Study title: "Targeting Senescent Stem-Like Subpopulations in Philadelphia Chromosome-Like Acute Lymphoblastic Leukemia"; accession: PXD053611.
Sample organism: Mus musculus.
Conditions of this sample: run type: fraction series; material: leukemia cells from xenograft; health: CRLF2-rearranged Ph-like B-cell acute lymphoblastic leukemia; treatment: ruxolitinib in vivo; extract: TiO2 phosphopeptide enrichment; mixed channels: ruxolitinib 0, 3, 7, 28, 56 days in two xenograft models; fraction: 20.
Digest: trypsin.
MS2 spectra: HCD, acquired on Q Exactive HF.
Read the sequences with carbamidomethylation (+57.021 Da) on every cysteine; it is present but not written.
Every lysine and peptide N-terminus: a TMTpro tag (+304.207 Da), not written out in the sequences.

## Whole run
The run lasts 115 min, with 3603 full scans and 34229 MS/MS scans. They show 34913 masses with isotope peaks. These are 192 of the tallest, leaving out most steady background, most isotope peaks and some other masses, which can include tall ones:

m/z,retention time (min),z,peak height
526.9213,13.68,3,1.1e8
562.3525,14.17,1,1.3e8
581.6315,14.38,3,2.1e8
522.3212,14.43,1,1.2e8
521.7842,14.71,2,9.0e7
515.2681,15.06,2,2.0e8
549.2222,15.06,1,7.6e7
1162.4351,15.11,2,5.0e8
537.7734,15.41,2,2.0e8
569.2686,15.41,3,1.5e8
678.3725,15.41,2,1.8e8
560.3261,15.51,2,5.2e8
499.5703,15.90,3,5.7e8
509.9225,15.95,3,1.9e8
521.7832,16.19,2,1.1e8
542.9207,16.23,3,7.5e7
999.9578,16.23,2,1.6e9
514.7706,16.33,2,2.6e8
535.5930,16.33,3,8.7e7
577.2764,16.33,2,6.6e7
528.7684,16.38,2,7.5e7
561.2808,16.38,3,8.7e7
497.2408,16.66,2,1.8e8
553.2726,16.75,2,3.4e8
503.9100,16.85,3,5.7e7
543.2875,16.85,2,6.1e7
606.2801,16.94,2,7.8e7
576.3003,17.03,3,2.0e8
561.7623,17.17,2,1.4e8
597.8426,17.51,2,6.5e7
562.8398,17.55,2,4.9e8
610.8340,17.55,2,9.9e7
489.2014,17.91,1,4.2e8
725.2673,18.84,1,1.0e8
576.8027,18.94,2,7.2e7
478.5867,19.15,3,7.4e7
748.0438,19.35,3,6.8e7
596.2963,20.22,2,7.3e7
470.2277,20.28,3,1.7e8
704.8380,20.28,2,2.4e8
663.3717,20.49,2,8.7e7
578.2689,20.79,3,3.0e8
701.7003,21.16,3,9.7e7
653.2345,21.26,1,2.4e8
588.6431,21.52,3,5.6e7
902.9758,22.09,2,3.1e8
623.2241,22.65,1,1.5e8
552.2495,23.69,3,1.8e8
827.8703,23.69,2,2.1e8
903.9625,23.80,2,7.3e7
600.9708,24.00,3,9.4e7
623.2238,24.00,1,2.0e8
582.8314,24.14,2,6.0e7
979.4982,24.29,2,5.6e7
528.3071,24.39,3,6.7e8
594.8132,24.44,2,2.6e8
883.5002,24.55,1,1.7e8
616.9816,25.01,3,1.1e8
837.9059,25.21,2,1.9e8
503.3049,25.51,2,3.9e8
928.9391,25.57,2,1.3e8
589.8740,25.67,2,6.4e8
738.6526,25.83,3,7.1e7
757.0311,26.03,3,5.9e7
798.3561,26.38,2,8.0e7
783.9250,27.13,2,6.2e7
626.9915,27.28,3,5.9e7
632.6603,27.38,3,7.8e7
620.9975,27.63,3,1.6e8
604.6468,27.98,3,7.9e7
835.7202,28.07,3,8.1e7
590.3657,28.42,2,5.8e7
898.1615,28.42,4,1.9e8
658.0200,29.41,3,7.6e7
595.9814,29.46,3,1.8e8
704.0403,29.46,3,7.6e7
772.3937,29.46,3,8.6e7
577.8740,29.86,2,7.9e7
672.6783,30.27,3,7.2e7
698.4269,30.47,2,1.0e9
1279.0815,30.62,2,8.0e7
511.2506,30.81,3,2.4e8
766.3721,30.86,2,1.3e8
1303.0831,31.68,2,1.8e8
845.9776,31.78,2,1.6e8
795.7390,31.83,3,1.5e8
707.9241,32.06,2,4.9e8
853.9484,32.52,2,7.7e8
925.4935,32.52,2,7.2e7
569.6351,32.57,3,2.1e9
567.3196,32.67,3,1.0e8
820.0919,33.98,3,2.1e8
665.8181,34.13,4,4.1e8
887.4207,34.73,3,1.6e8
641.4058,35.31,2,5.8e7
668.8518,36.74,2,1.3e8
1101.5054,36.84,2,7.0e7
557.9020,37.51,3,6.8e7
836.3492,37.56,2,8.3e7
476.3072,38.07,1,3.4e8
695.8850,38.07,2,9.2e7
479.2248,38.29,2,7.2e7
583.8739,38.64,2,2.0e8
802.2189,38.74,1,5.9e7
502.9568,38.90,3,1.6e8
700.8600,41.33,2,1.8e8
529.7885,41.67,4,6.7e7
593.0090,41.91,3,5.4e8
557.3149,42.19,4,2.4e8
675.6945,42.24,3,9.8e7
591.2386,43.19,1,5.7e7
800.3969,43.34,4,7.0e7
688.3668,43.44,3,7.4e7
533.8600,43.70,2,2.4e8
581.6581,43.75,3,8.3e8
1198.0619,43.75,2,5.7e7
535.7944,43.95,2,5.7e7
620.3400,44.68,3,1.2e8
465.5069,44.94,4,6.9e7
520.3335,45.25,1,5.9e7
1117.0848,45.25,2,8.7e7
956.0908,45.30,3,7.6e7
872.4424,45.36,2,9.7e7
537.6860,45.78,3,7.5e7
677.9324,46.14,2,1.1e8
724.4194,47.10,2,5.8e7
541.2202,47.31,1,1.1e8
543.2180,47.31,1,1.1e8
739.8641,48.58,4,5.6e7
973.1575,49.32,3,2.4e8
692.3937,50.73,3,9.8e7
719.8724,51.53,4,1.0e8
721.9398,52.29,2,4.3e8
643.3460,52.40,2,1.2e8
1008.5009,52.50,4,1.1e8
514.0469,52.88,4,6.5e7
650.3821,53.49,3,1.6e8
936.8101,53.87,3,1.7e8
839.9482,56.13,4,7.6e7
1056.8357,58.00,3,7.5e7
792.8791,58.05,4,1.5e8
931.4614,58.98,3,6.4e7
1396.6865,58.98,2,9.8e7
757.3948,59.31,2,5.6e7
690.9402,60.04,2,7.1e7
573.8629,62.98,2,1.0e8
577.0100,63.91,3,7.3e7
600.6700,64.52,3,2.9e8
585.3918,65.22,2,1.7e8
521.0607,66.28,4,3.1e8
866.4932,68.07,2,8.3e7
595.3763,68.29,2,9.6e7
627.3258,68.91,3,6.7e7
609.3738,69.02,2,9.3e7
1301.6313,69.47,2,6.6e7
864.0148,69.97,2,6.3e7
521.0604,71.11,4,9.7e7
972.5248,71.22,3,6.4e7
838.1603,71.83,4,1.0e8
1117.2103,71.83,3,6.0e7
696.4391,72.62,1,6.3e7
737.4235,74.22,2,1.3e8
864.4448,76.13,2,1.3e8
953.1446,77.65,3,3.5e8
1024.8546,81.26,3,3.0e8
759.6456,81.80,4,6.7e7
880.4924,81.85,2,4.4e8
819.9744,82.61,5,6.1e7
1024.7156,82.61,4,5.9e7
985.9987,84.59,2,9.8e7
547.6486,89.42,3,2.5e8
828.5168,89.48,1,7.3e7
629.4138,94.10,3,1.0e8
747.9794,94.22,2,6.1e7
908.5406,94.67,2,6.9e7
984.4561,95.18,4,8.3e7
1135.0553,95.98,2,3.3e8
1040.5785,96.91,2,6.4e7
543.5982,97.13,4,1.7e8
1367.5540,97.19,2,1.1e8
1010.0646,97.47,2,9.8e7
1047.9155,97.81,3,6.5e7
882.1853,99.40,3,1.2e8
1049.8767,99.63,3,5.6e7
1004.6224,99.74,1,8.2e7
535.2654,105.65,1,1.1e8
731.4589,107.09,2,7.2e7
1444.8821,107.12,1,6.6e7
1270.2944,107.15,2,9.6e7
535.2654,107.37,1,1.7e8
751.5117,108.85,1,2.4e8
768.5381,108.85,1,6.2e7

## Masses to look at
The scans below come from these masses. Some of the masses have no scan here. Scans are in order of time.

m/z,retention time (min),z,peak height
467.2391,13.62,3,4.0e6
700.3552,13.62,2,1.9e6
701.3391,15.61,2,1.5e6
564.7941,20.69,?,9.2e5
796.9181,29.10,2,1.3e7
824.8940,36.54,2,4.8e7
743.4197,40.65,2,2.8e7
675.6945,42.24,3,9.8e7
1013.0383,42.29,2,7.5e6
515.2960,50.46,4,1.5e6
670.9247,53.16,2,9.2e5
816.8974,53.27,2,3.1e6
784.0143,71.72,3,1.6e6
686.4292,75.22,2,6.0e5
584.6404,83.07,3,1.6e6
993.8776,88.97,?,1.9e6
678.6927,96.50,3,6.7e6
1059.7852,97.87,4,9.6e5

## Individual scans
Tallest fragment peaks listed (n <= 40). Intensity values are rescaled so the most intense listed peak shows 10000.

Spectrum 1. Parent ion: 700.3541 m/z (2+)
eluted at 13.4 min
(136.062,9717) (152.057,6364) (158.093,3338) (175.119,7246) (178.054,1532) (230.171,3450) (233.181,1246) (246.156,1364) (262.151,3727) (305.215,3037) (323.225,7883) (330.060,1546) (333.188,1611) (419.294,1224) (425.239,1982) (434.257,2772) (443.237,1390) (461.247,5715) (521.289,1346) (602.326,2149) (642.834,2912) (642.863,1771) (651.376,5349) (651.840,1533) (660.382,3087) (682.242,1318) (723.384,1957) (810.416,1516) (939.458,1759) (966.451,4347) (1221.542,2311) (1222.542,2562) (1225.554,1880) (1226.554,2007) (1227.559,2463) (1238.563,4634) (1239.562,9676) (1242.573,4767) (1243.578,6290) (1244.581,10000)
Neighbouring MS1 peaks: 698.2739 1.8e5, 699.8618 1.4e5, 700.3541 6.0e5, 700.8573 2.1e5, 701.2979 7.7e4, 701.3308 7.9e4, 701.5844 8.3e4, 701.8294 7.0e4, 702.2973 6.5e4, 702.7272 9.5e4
Leading candidate: ESTTSEQSAR
Est. probability: 0.99
Competing matches: none in contention
Fragment matches:
y1-NH3: 158.093
y1: 175.119
y2: 246.156
intact tag: 305.215
y3: 333.188
b1: 434.257
y4-H2O: 443.237
y4: 461.247
b2: 521.289
b4: 723.384
b5: 810.416
b6: 939.458
y9: 966.451

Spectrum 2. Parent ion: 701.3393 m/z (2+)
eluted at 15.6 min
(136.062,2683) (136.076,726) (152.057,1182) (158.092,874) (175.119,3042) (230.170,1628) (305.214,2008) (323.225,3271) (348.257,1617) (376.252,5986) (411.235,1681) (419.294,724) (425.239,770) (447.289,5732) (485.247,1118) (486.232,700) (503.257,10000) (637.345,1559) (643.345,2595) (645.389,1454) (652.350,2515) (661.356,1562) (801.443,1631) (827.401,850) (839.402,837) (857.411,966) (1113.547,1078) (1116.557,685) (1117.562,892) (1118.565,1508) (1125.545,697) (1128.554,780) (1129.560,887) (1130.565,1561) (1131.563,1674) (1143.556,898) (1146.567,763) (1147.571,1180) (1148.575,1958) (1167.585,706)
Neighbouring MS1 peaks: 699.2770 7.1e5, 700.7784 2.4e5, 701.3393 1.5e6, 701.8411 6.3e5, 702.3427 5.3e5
Leading candidate: AAPTSS[Phospho]PGSSR
Est. probability: 0.90
Competing matches: AAPTS[Phospho]SPGSSR 0.05
Same sequence; the site is what is uncertain.
Fragment matches under the best match:
y1-NH3: 158.092
y1: 175.119
intact tag: 305.214
a1: 348.257
b1: 376.252
a2: 419.294
b2: 447.289
y5-H2O: 485.247
y5-NH3: 486.232
y5: 503.257
b4: 645.389
precursor-H3PO4^2+: 652.350
b6-H3PO4: 801.443
y9-H3PO4: 857.411

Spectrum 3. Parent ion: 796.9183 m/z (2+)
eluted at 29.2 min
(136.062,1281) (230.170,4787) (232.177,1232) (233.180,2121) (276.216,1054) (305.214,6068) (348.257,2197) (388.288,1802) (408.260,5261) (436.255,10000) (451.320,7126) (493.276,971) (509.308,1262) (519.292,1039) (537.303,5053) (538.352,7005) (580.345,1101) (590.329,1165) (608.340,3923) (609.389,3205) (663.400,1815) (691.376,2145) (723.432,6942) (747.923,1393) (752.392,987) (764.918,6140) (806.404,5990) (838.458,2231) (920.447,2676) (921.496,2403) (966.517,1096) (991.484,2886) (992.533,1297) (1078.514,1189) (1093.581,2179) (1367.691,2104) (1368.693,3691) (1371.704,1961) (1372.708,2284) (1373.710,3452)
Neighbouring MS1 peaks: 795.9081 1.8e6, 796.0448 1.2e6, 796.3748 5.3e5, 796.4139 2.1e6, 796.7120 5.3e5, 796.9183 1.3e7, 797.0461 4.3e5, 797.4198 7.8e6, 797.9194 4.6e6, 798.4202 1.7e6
Leading candidate: MTAM[Oxidation]DNASK
Est. probability: 0.99
Competing matches: none in contention
Fragment matches:
intact tag: 305.214
a1: 408.260
b1: 436.255
y1: 451.320
a2: 509.308
b2-H2O: 519.292
b2: 537.303
y2: 538.352
a3: 580.345
b3-H2O: 590.329
b3: 608.340
y3: 609.389
b4-CH4SO: 691.376
y4: 723.432
precursor-CH4SO^2+: 764.918
b5-CH4SO: 806.404
y5: 838.458
b6-CH4SO: 920.447
y6-CH4SO: 921.496
b7-CH4SO: 991.484
y7-CH4SO: 992.533
b8-CH4SO: 1078.514
y8-CH4SO: 1093.581

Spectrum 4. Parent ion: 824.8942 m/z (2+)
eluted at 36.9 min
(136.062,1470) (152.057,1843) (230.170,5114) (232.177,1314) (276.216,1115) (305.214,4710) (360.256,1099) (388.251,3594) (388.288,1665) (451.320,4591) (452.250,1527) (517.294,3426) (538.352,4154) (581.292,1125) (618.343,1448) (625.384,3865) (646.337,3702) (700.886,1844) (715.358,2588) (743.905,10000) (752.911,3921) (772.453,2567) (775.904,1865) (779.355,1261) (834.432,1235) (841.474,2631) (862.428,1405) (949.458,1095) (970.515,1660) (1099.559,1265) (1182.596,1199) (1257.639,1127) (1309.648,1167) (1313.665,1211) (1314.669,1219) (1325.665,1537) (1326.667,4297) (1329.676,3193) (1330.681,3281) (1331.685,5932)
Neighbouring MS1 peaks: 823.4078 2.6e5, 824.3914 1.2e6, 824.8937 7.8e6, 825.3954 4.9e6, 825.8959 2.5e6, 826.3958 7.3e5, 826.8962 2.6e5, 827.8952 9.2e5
Leading candidate: M[Oxidation]EES[Phospho]FSSK
Est. probability: 0.99
Competing matches: none in contention
Fragment matches:
intact tag: 305.214
y1: 451.320
b1: 452.250
b2-CH4SO: 517.294
y2: 538.352
b2: 581.292
y3: 625.384
b3-CH4SO: 646.337
y4: 772.453
precursor-H3PO4^2+: 775.904
b4-H3PO4: 779.355
y5-H3PO4: 841.474
y6-H3PO4: 970.515
y7-H3PO4: 1099.559

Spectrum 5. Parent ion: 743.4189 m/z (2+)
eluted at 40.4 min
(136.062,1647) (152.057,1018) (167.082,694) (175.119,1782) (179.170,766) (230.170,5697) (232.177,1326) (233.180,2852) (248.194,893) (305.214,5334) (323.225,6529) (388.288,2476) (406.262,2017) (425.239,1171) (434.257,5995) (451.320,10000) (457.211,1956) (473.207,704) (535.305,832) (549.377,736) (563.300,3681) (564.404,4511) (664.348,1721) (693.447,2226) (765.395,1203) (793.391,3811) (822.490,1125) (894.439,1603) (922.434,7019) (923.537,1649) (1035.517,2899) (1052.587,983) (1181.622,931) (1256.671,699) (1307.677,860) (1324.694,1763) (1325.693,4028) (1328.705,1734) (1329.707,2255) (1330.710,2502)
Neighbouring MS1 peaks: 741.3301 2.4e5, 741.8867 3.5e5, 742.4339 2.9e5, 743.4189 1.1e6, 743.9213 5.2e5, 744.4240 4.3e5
Leading candidate: EETEELK
Est. probability: 0.99
Competing matches: none in contention
Fragment matches:
intact tag: 305.214
a1: 406.262
b1: 434.257
y1: 451.320
a2: 535.305
b2: 563.300
y2: 564.404
b3: 664.348
y3: 693.447
a4: 765.395
b4: 793.391
y4: 822.490
a5: 894.439
b5: 922.434
y5: 923.537
b6: 1035.517
y6: 1052.587

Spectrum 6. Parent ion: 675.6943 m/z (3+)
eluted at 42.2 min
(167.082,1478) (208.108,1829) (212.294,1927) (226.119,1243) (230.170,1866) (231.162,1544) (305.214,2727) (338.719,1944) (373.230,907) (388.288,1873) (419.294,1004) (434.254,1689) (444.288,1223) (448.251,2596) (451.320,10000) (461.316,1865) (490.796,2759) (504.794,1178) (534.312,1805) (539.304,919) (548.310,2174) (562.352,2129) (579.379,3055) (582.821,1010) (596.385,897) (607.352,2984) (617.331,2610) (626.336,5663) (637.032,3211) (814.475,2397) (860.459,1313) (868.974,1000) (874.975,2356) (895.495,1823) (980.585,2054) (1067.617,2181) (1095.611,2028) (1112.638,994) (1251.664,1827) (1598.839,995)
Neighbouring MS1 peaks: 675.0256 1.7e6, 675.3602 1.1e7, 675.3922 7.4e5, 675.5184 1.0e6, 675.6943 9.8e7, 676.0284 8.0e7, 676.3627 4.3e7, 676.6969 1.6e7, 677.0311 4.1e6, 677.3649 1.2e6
Leading candidate: RYPSSISSS[Phospho]PQK
Est. probability: 0.75
Competing matches: RYPSSISS[Phospho]SPQK 0.15
Same sequence; the site is what is uncertain.
Fragment matches under the best match:
int PQ: 226.119
b1^2+: 231.162
intact tag: 305.214
y3^2+: 338.719
y4-H3PO4^2+: 373.230
b5^2+: 448.251
y1: 451.320
b1: 461.316
b6^2+: 504.794
b7-H2O^2+: 539.304
b7^2+: 548.310
y2-NH3: 562.352
y2: 579.379
b8-H2O^2+: 582.821
a2: 596.385
b2-NH3: 607.352
b9-H3PO4^2+: 626.336
b5: 895.495
a7: 1067.617
b7: 1095.611
b9-H3PO4: 1251.664

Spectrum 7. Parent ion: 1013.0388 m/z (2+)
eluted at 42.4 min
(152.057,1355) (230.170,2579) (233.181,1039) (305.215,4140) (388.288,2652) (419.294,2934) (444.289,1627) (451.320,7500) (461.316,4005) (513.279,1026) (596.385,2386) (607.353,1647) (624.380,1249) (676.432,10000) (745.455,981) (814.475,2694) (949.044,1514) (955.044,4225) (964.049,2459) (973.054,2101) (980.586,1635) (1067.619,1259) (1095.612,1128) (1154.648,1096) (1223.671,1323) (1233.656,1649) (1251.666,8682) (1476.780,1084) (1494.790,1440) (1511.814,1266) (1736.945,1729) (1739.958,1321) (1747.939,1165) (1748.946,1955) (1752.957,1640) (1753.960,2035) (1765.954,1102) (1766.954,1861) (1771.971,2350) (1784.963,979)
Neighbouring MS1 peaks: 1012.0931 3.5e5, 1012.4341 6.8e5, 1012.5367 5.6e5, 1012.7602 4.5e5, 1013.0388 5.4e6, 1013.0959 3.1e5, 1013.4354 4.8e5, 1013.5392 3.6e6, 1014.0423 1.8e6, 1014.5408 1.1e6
Leading candidate: RYPSSISSS[Phospho]PQK
Est. probability: 0.95
Competing matches: none in contention
Fragment matches:
intact tag: 305.215
y1: 451.320
b1: 461.316
a2: 596.385
b2-NH3: 607.353
b2: 624.380
y3: 676.432
y4-H3PO4: 745.455
precursor-H3PO4^2+: 964.049
a7: 1067.619
b7: 1095.612
b9-H3PO4: 1251.666
b11-H3PO4: 1476.780

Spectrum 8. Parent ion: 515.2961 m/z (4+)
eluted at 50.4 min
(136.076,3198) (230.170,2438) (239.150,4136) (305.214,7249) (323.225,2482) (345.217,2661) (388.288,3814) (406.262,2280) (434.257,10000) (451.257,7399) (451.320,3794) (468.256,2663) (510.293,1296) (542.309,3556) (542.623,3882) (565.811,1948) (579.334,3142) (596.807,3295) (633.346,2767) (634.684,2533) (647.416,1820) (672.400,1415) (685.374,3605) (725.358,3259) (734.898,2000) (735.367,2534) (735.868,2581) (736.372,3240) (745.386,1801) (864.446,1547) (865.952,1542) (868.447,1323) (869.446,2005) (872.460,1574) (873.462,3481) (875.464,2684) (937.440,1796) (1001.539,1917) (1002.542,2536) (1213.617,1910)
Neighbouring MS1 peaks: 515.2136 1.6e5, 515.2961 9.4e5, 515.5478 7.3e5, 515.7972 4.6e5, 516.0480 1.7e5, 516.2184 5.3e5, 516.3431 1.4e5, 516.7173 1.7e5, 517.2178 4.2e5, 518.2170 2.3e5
Leading candidate: EVRPDTQYTGRK
Est. probability: 0.99
Competing matches: none in contention
Fragment matches:
imm(Y): 136.076
intact tag: 305.214
b3^2+: 345.217
a1: 406.262
b1: 434.257
b5^2+: 451.257
y1: 451.320
int VRPD: 468.256
y11^3+: 542.309
b7^2+: 565.811
y7^2+: 579.334
y3-NH3: 647.416
b3-NH3: 672.400
y9^2+: 685.374

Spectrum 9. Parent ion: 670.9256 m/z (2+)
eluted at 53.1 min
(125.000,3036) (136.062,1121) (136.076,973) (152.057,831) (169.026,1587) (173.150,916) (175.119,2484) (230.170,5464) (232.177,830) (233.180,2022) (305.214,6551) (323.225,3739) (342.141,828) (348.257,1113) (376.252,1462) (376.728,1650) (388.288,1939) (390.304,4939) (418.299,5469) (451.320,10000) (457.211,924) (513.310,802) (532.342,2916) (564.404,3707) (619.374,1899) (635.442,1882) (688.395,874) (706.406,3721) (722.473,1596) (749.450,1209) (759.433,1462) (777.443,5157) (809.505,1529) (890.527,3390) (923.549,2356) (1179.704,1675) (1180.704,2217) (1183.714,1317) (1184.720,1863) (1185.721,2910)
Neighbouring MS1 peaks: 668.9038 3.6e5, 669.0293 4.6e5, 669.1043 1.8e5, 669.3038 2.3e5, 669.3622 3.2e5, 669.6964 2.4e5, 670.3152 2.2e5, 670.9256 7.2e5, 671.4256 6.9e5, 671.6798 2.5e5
Leading candidate: INSSAIK
Est. probability: 0.99
Competing matches: none in contention
Fragment matches:
intact tag: 305.214
a1: 390.304
b1: 418.299
y1: 451.320
b2: 532.342
y2: 564.404
b3: 619.374
y3: 635.442
b4-H2O: 688.395
b4: 706.406
y4: 722.473
a5: 749.450
b5-H2O: 759.433
b5: 777.443
y5: 809.505
b6: 890.527
y6: 923.549

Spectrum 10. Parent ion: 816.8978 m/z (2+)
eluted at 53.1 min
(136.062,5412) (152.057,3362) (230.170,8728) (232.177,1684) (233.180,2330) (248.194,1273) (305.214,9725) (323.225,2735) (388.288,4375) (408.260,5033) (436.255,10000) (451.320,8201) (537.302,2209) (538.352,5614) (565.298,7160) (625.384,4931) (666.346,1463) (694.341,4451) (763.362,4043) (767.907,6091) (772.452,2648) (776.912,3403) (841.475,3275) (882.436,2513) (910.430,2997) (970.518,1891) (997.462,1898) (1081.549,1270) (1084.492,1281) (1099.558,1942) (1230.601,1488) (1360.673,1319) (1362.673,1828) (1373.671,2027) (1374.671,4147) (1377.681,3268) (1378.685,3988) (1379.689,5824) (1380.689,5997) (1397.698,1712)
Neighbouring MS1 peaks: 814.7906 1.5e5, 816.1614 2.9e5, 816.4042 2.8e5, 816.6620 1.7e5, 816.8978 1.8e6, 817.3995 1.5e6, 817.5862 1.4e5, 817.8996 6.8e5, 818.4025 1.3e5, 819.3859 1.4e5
Relative to scan 4, the neutral mass is about 15.99 Da lighter. The peaks in common include scan 4's y1, y2, y3 and y4. Moved by the same mass: that scan's b1 to 436.255, b2 to 565.298.
Leading candidate: MEES[Phospho]FSSK
Est. probability: 0.99
Competing matches: none in contention
Fragment matches:
intact tag: 305.214
a1: 408.260
b1: 436.255
y1: 451.320
a2: 537.302
y2: 538.352
b2: 565.298
y3: 625.384
a3: 666.346
b3: 694.341
b4-H3PO4: 763.362
precursor-H3PO4^2+: 767.907
y4: 772.452
y5-H3PO4: 841.475
b5-H3PO4: 910.430
y6-H3PO4: 970.518
b6-H3PO4: 997.462
b7-H3PO4: 1084.492
y7-H3PO4: 1099.558

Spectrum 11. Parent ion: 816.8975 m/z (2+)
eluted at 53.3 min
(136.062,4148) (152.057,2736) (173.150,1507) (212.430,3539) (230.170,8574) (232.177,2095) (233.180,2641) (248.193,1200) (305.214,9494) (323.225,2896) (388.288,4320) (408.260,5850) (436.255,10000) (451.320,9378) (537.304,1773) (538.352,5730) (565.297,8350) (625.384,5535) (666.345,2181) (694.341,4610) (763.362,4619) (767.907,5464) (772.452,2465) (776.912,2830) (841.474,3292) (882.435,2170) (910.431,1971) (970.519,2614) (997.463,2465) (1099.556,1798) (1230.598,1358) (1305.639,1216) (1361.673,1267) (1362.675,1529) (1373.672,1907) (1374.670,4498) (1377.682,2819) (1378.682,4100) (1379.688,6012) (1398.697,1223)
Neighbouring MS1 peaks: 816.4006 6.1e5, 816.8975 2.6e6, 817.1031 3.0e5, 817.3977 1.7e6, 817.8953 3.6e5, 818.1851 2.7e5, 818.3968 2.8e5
The same precursor as scan 10 and at about the same time. Recurring here: that scan's b1, b2, b3, y1, y2, y3 and y4.
Leading candidate: MEES[Phospho]FSSK
Est. probability: 0.98
Competing matches: none in contention
Fragment matches:
intact tag: 305.214
a1: 408.260
b1: 436.255
y1: 451.320
a2: 537.304
y2: 538.352
b2: 565.297
y3: 625.384
a3: 666.345
b3: 694.341
b4-H3PO4: 763.362
precursor-H3PO4^2+: 767.907
y4: 772.452
y5-H3PO4: 841.474
b5-H3PO4: 910.431
y6-H3PO4: 970.519
b6-H3PO4: 997.463
y7-H3PO4: 1099.556

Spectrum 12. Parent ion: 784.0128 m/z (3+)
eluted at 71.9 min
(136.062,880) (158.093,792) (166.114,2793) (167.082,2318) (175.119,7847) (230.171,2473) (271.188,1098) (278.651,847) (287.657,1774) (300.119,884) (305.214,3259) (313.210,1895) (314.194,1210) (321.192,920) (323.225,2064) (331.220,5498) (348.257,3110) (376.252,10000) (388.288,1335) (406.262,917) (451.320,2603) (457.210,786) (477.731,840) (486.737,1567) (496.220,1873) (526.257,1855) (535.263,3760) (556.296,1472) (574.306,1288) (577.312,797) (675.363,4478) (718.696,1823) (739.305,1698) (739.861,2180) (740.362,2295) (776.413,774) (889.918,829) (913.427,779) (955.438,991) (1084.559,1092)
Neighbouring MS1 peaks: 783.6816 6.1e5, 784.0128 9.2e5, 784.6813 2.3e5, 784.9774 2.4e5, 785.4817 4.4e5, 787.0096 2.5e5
Leading candidate: unidentified

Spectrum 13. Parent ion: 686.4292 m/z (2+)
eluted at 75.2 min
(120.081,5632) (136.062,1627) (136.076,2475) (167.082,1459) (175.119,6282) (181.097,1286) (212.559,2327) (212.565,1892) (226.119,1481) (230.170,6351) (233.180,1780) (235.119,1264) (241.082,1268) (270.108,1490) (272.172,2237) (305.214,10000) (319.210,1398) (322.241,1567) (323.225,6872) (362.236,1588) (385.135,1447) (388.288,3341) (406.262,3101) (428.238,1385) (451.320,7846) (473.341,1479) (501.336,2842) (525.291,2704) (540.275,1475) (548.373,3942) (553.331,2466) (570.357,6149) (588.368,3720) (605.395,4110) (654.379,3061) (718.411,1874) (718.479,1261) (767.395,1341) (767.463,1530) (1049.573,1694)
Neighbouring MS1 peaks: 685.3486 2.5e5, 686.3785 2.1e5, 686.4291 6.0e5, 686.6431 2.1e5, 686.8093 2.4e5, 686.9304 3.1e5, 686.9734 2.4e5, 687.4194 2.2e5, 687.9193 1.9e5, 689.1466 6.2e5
Leading candidate: TFTIGPK
Est. probability: 0.99
Competing matches: none in contention
Fragment matches:
imm(F): 120.081
intact tag: 305.214
b1: 406.262
y1: 451.320
y2: 548.373
b2: 553.331
y3-NH3: 588.368
y3: 605.395
b3: 654.379
y4: 718.479
b4: 767.463

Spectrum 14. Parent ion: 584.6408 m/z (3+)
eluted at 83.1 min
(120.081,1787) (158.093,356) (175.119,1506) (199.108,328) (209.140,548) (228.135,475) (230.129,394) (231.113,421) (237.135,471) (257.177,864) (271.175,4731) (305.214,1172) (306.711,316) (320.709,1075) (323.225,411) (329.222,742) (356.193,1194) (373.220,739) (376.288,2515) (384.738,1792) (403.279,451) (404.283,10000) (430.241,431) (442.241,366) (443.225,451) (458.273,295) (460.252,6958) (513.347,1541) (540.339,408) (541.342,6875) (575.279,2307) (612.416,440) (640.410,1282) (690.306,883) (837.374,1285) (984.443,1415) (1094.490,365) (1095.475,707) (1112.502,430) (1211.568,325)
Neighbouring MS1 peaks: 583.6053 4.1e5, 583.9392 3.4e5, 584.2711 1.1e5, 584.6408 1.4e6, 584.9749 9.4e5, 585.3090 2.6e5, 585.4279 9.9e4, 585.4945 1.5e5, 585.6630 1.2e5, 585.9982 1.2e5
Leading candidate: VHVQFFDDSPTR
Est. probability: 0.99
Competing matches: none in contention
Fragment matches:
imm(F): 120.081
y1-NH3: 158.093
y1: 175.119
int PT: 199.108
int HV-CO: 209.140
int VQ: 228.135
int HV: 237.135
b2^2+: 271.175
intact tag: 305.214
b3^2+: 320.709
y3-NH3: 356.193
y3: 373.220
a1: 376.288
b4^2+: 384.738
b1: 404.283
y4-H2O: 442.241
y4-NH3: 443.225
b5^2+: 458.273
y4: 460.252
a2: 513.347
b2: 541.342
y5: 575.279
a3: 612.416
b3: 640.410
y6: 690.306
y7: 837.374
y8: 984.443
y9-H2O: 1094.490
y9-NH3: 1095.475
y9: 1112.502
y10: 1211.568

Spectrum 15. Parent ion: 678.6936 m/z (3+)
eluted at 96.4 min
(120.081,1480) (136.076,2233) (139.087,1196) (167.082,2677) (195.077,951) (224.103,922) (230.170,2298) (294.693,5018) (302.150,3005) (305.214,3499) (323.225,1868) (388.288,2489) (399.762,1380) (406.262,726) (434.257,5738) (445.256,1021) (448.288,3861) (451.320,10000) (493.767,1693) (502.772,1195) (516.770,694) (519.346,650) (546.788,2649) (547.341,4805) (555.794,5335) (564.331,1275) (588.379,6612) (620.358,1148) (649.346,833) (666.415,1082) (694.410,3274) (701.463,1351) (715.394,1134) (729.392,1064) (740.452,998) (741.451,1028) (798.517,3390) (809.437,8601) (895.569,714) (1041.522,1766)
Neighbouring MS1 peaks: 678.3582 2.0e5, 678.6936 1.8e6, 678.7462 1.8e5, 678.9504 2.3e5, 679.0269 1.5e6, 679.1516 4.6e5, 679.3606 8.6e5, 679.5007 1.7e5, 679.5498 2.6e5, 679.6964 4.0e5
Leading candidate: ELFDYS[Phospho]PPLHK
Est. probability: 0.99
Competing matches: none in contention
Fragment matches:
imm(F): 120.081
imm(Y): 136.076
y2^2+: 294.693
intact tag: 305.214
y4^2+: 399.762
a1: 406.262
b1: 434.257
int PPLH: 445.256
y5^2+: 448.288
y1: 451.320
a2: 519.346
b2: 547.341
y7-H3PO4^2+: 564.331
y2: 588.379
a3: 666.415
b3: 694.410
y3: 701.463
y4: 798.517
b4: 809.437
y5: 895.569
b6-H3PO4: 1041.522

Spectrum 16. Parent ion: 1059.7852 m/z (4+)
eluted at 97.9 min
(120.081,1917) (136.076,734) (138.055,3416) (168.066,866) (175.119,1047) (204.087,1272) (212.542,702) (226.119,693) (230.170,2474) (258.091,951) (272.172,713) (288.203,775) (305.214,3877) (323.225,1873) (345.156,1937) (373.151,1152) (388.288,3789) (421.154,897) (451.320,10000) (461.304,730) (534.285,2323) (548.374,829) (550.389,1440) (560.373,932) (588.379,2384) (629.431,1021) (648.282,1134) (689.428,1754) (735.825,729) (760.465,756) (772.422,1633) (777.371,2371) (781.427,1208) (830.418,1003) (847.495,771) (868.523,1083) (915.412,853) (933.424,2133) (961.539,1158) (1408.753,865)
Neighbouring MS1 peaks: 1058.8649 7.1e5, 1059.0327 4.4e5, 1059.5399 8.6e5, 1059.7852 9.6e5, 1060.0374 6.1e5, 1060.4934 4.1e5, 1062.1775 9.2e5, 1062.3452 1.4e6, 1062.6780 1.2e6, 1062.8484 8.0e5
Leading candidate: NDQDSS[Phospho]PVKPCYLN[Deamidated]ILENEQQLNSATHK
Est. probability: 0.30
Competing matches: NDQDSS[Phospho]PVKPCYLNILEN[Deamidated]EQQLNSATHK 0.30; NDQDSS[Phospho]PVKPCYLNILENEQQLNSATHK isolated at M+1 0.10; NDQDSS[Phospho]PVKPCYLNILENEQ[Deamidated]QLNSATHK 0.05
A deamidated peptide is hard to tell from a heavier isotope of the unmodified one.
Fragment matches under the best match:
imm(Y): 136.076
int PC: 258.091
intact tag: 305.214
int PCY: 421.154
y1: 451.320
b2: 534.285
y2: 588.379
int PVK: 629.431
y3: 689.428
y4: 760.465
b4: 777.371
b9-H3PO4^2+: 781.427
b9^2+: 830.418
y5: 847.495
b6-H3PO4: 933.424
y6: 961.539

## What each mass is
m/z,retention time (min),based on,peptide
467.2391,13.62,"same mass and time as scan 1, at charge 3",ESTTSEQSAR
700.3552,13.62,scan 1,ESTTSEQSAR
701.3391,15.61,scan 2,AAPTSS[Phospho]PGSSR (site uncertain)
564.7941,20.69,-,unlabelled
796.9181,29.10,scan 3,MTAM[Oxidation]DNASK
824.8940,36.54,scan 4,M[Oxidation]EES[Phospho]FSSK
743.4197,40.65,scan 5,EETEELK
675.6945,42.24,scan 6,RYPSSISSS[Phospho]PQK (site uncertain)
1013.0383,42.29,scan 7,RYPSSISSS[Phospho]PQK
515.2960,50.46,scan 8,EVRPDTQYTGRK
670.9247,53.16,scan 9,INSSAIK
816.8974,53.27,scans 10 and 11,MEES[Phospho]FSSK
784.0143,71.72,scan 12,unlabelled
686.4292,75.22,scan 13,TFTIGPK
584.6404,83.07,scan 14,VHVQFFDDSPTR
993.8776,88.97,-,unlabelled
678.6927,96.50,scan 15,ELFDYS[Phospho]PPLHK
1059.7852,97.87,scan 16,NDQDSS[Phospho]PVKPCYLN[Deamidated]ILENEQQLNSATHK (only a guess)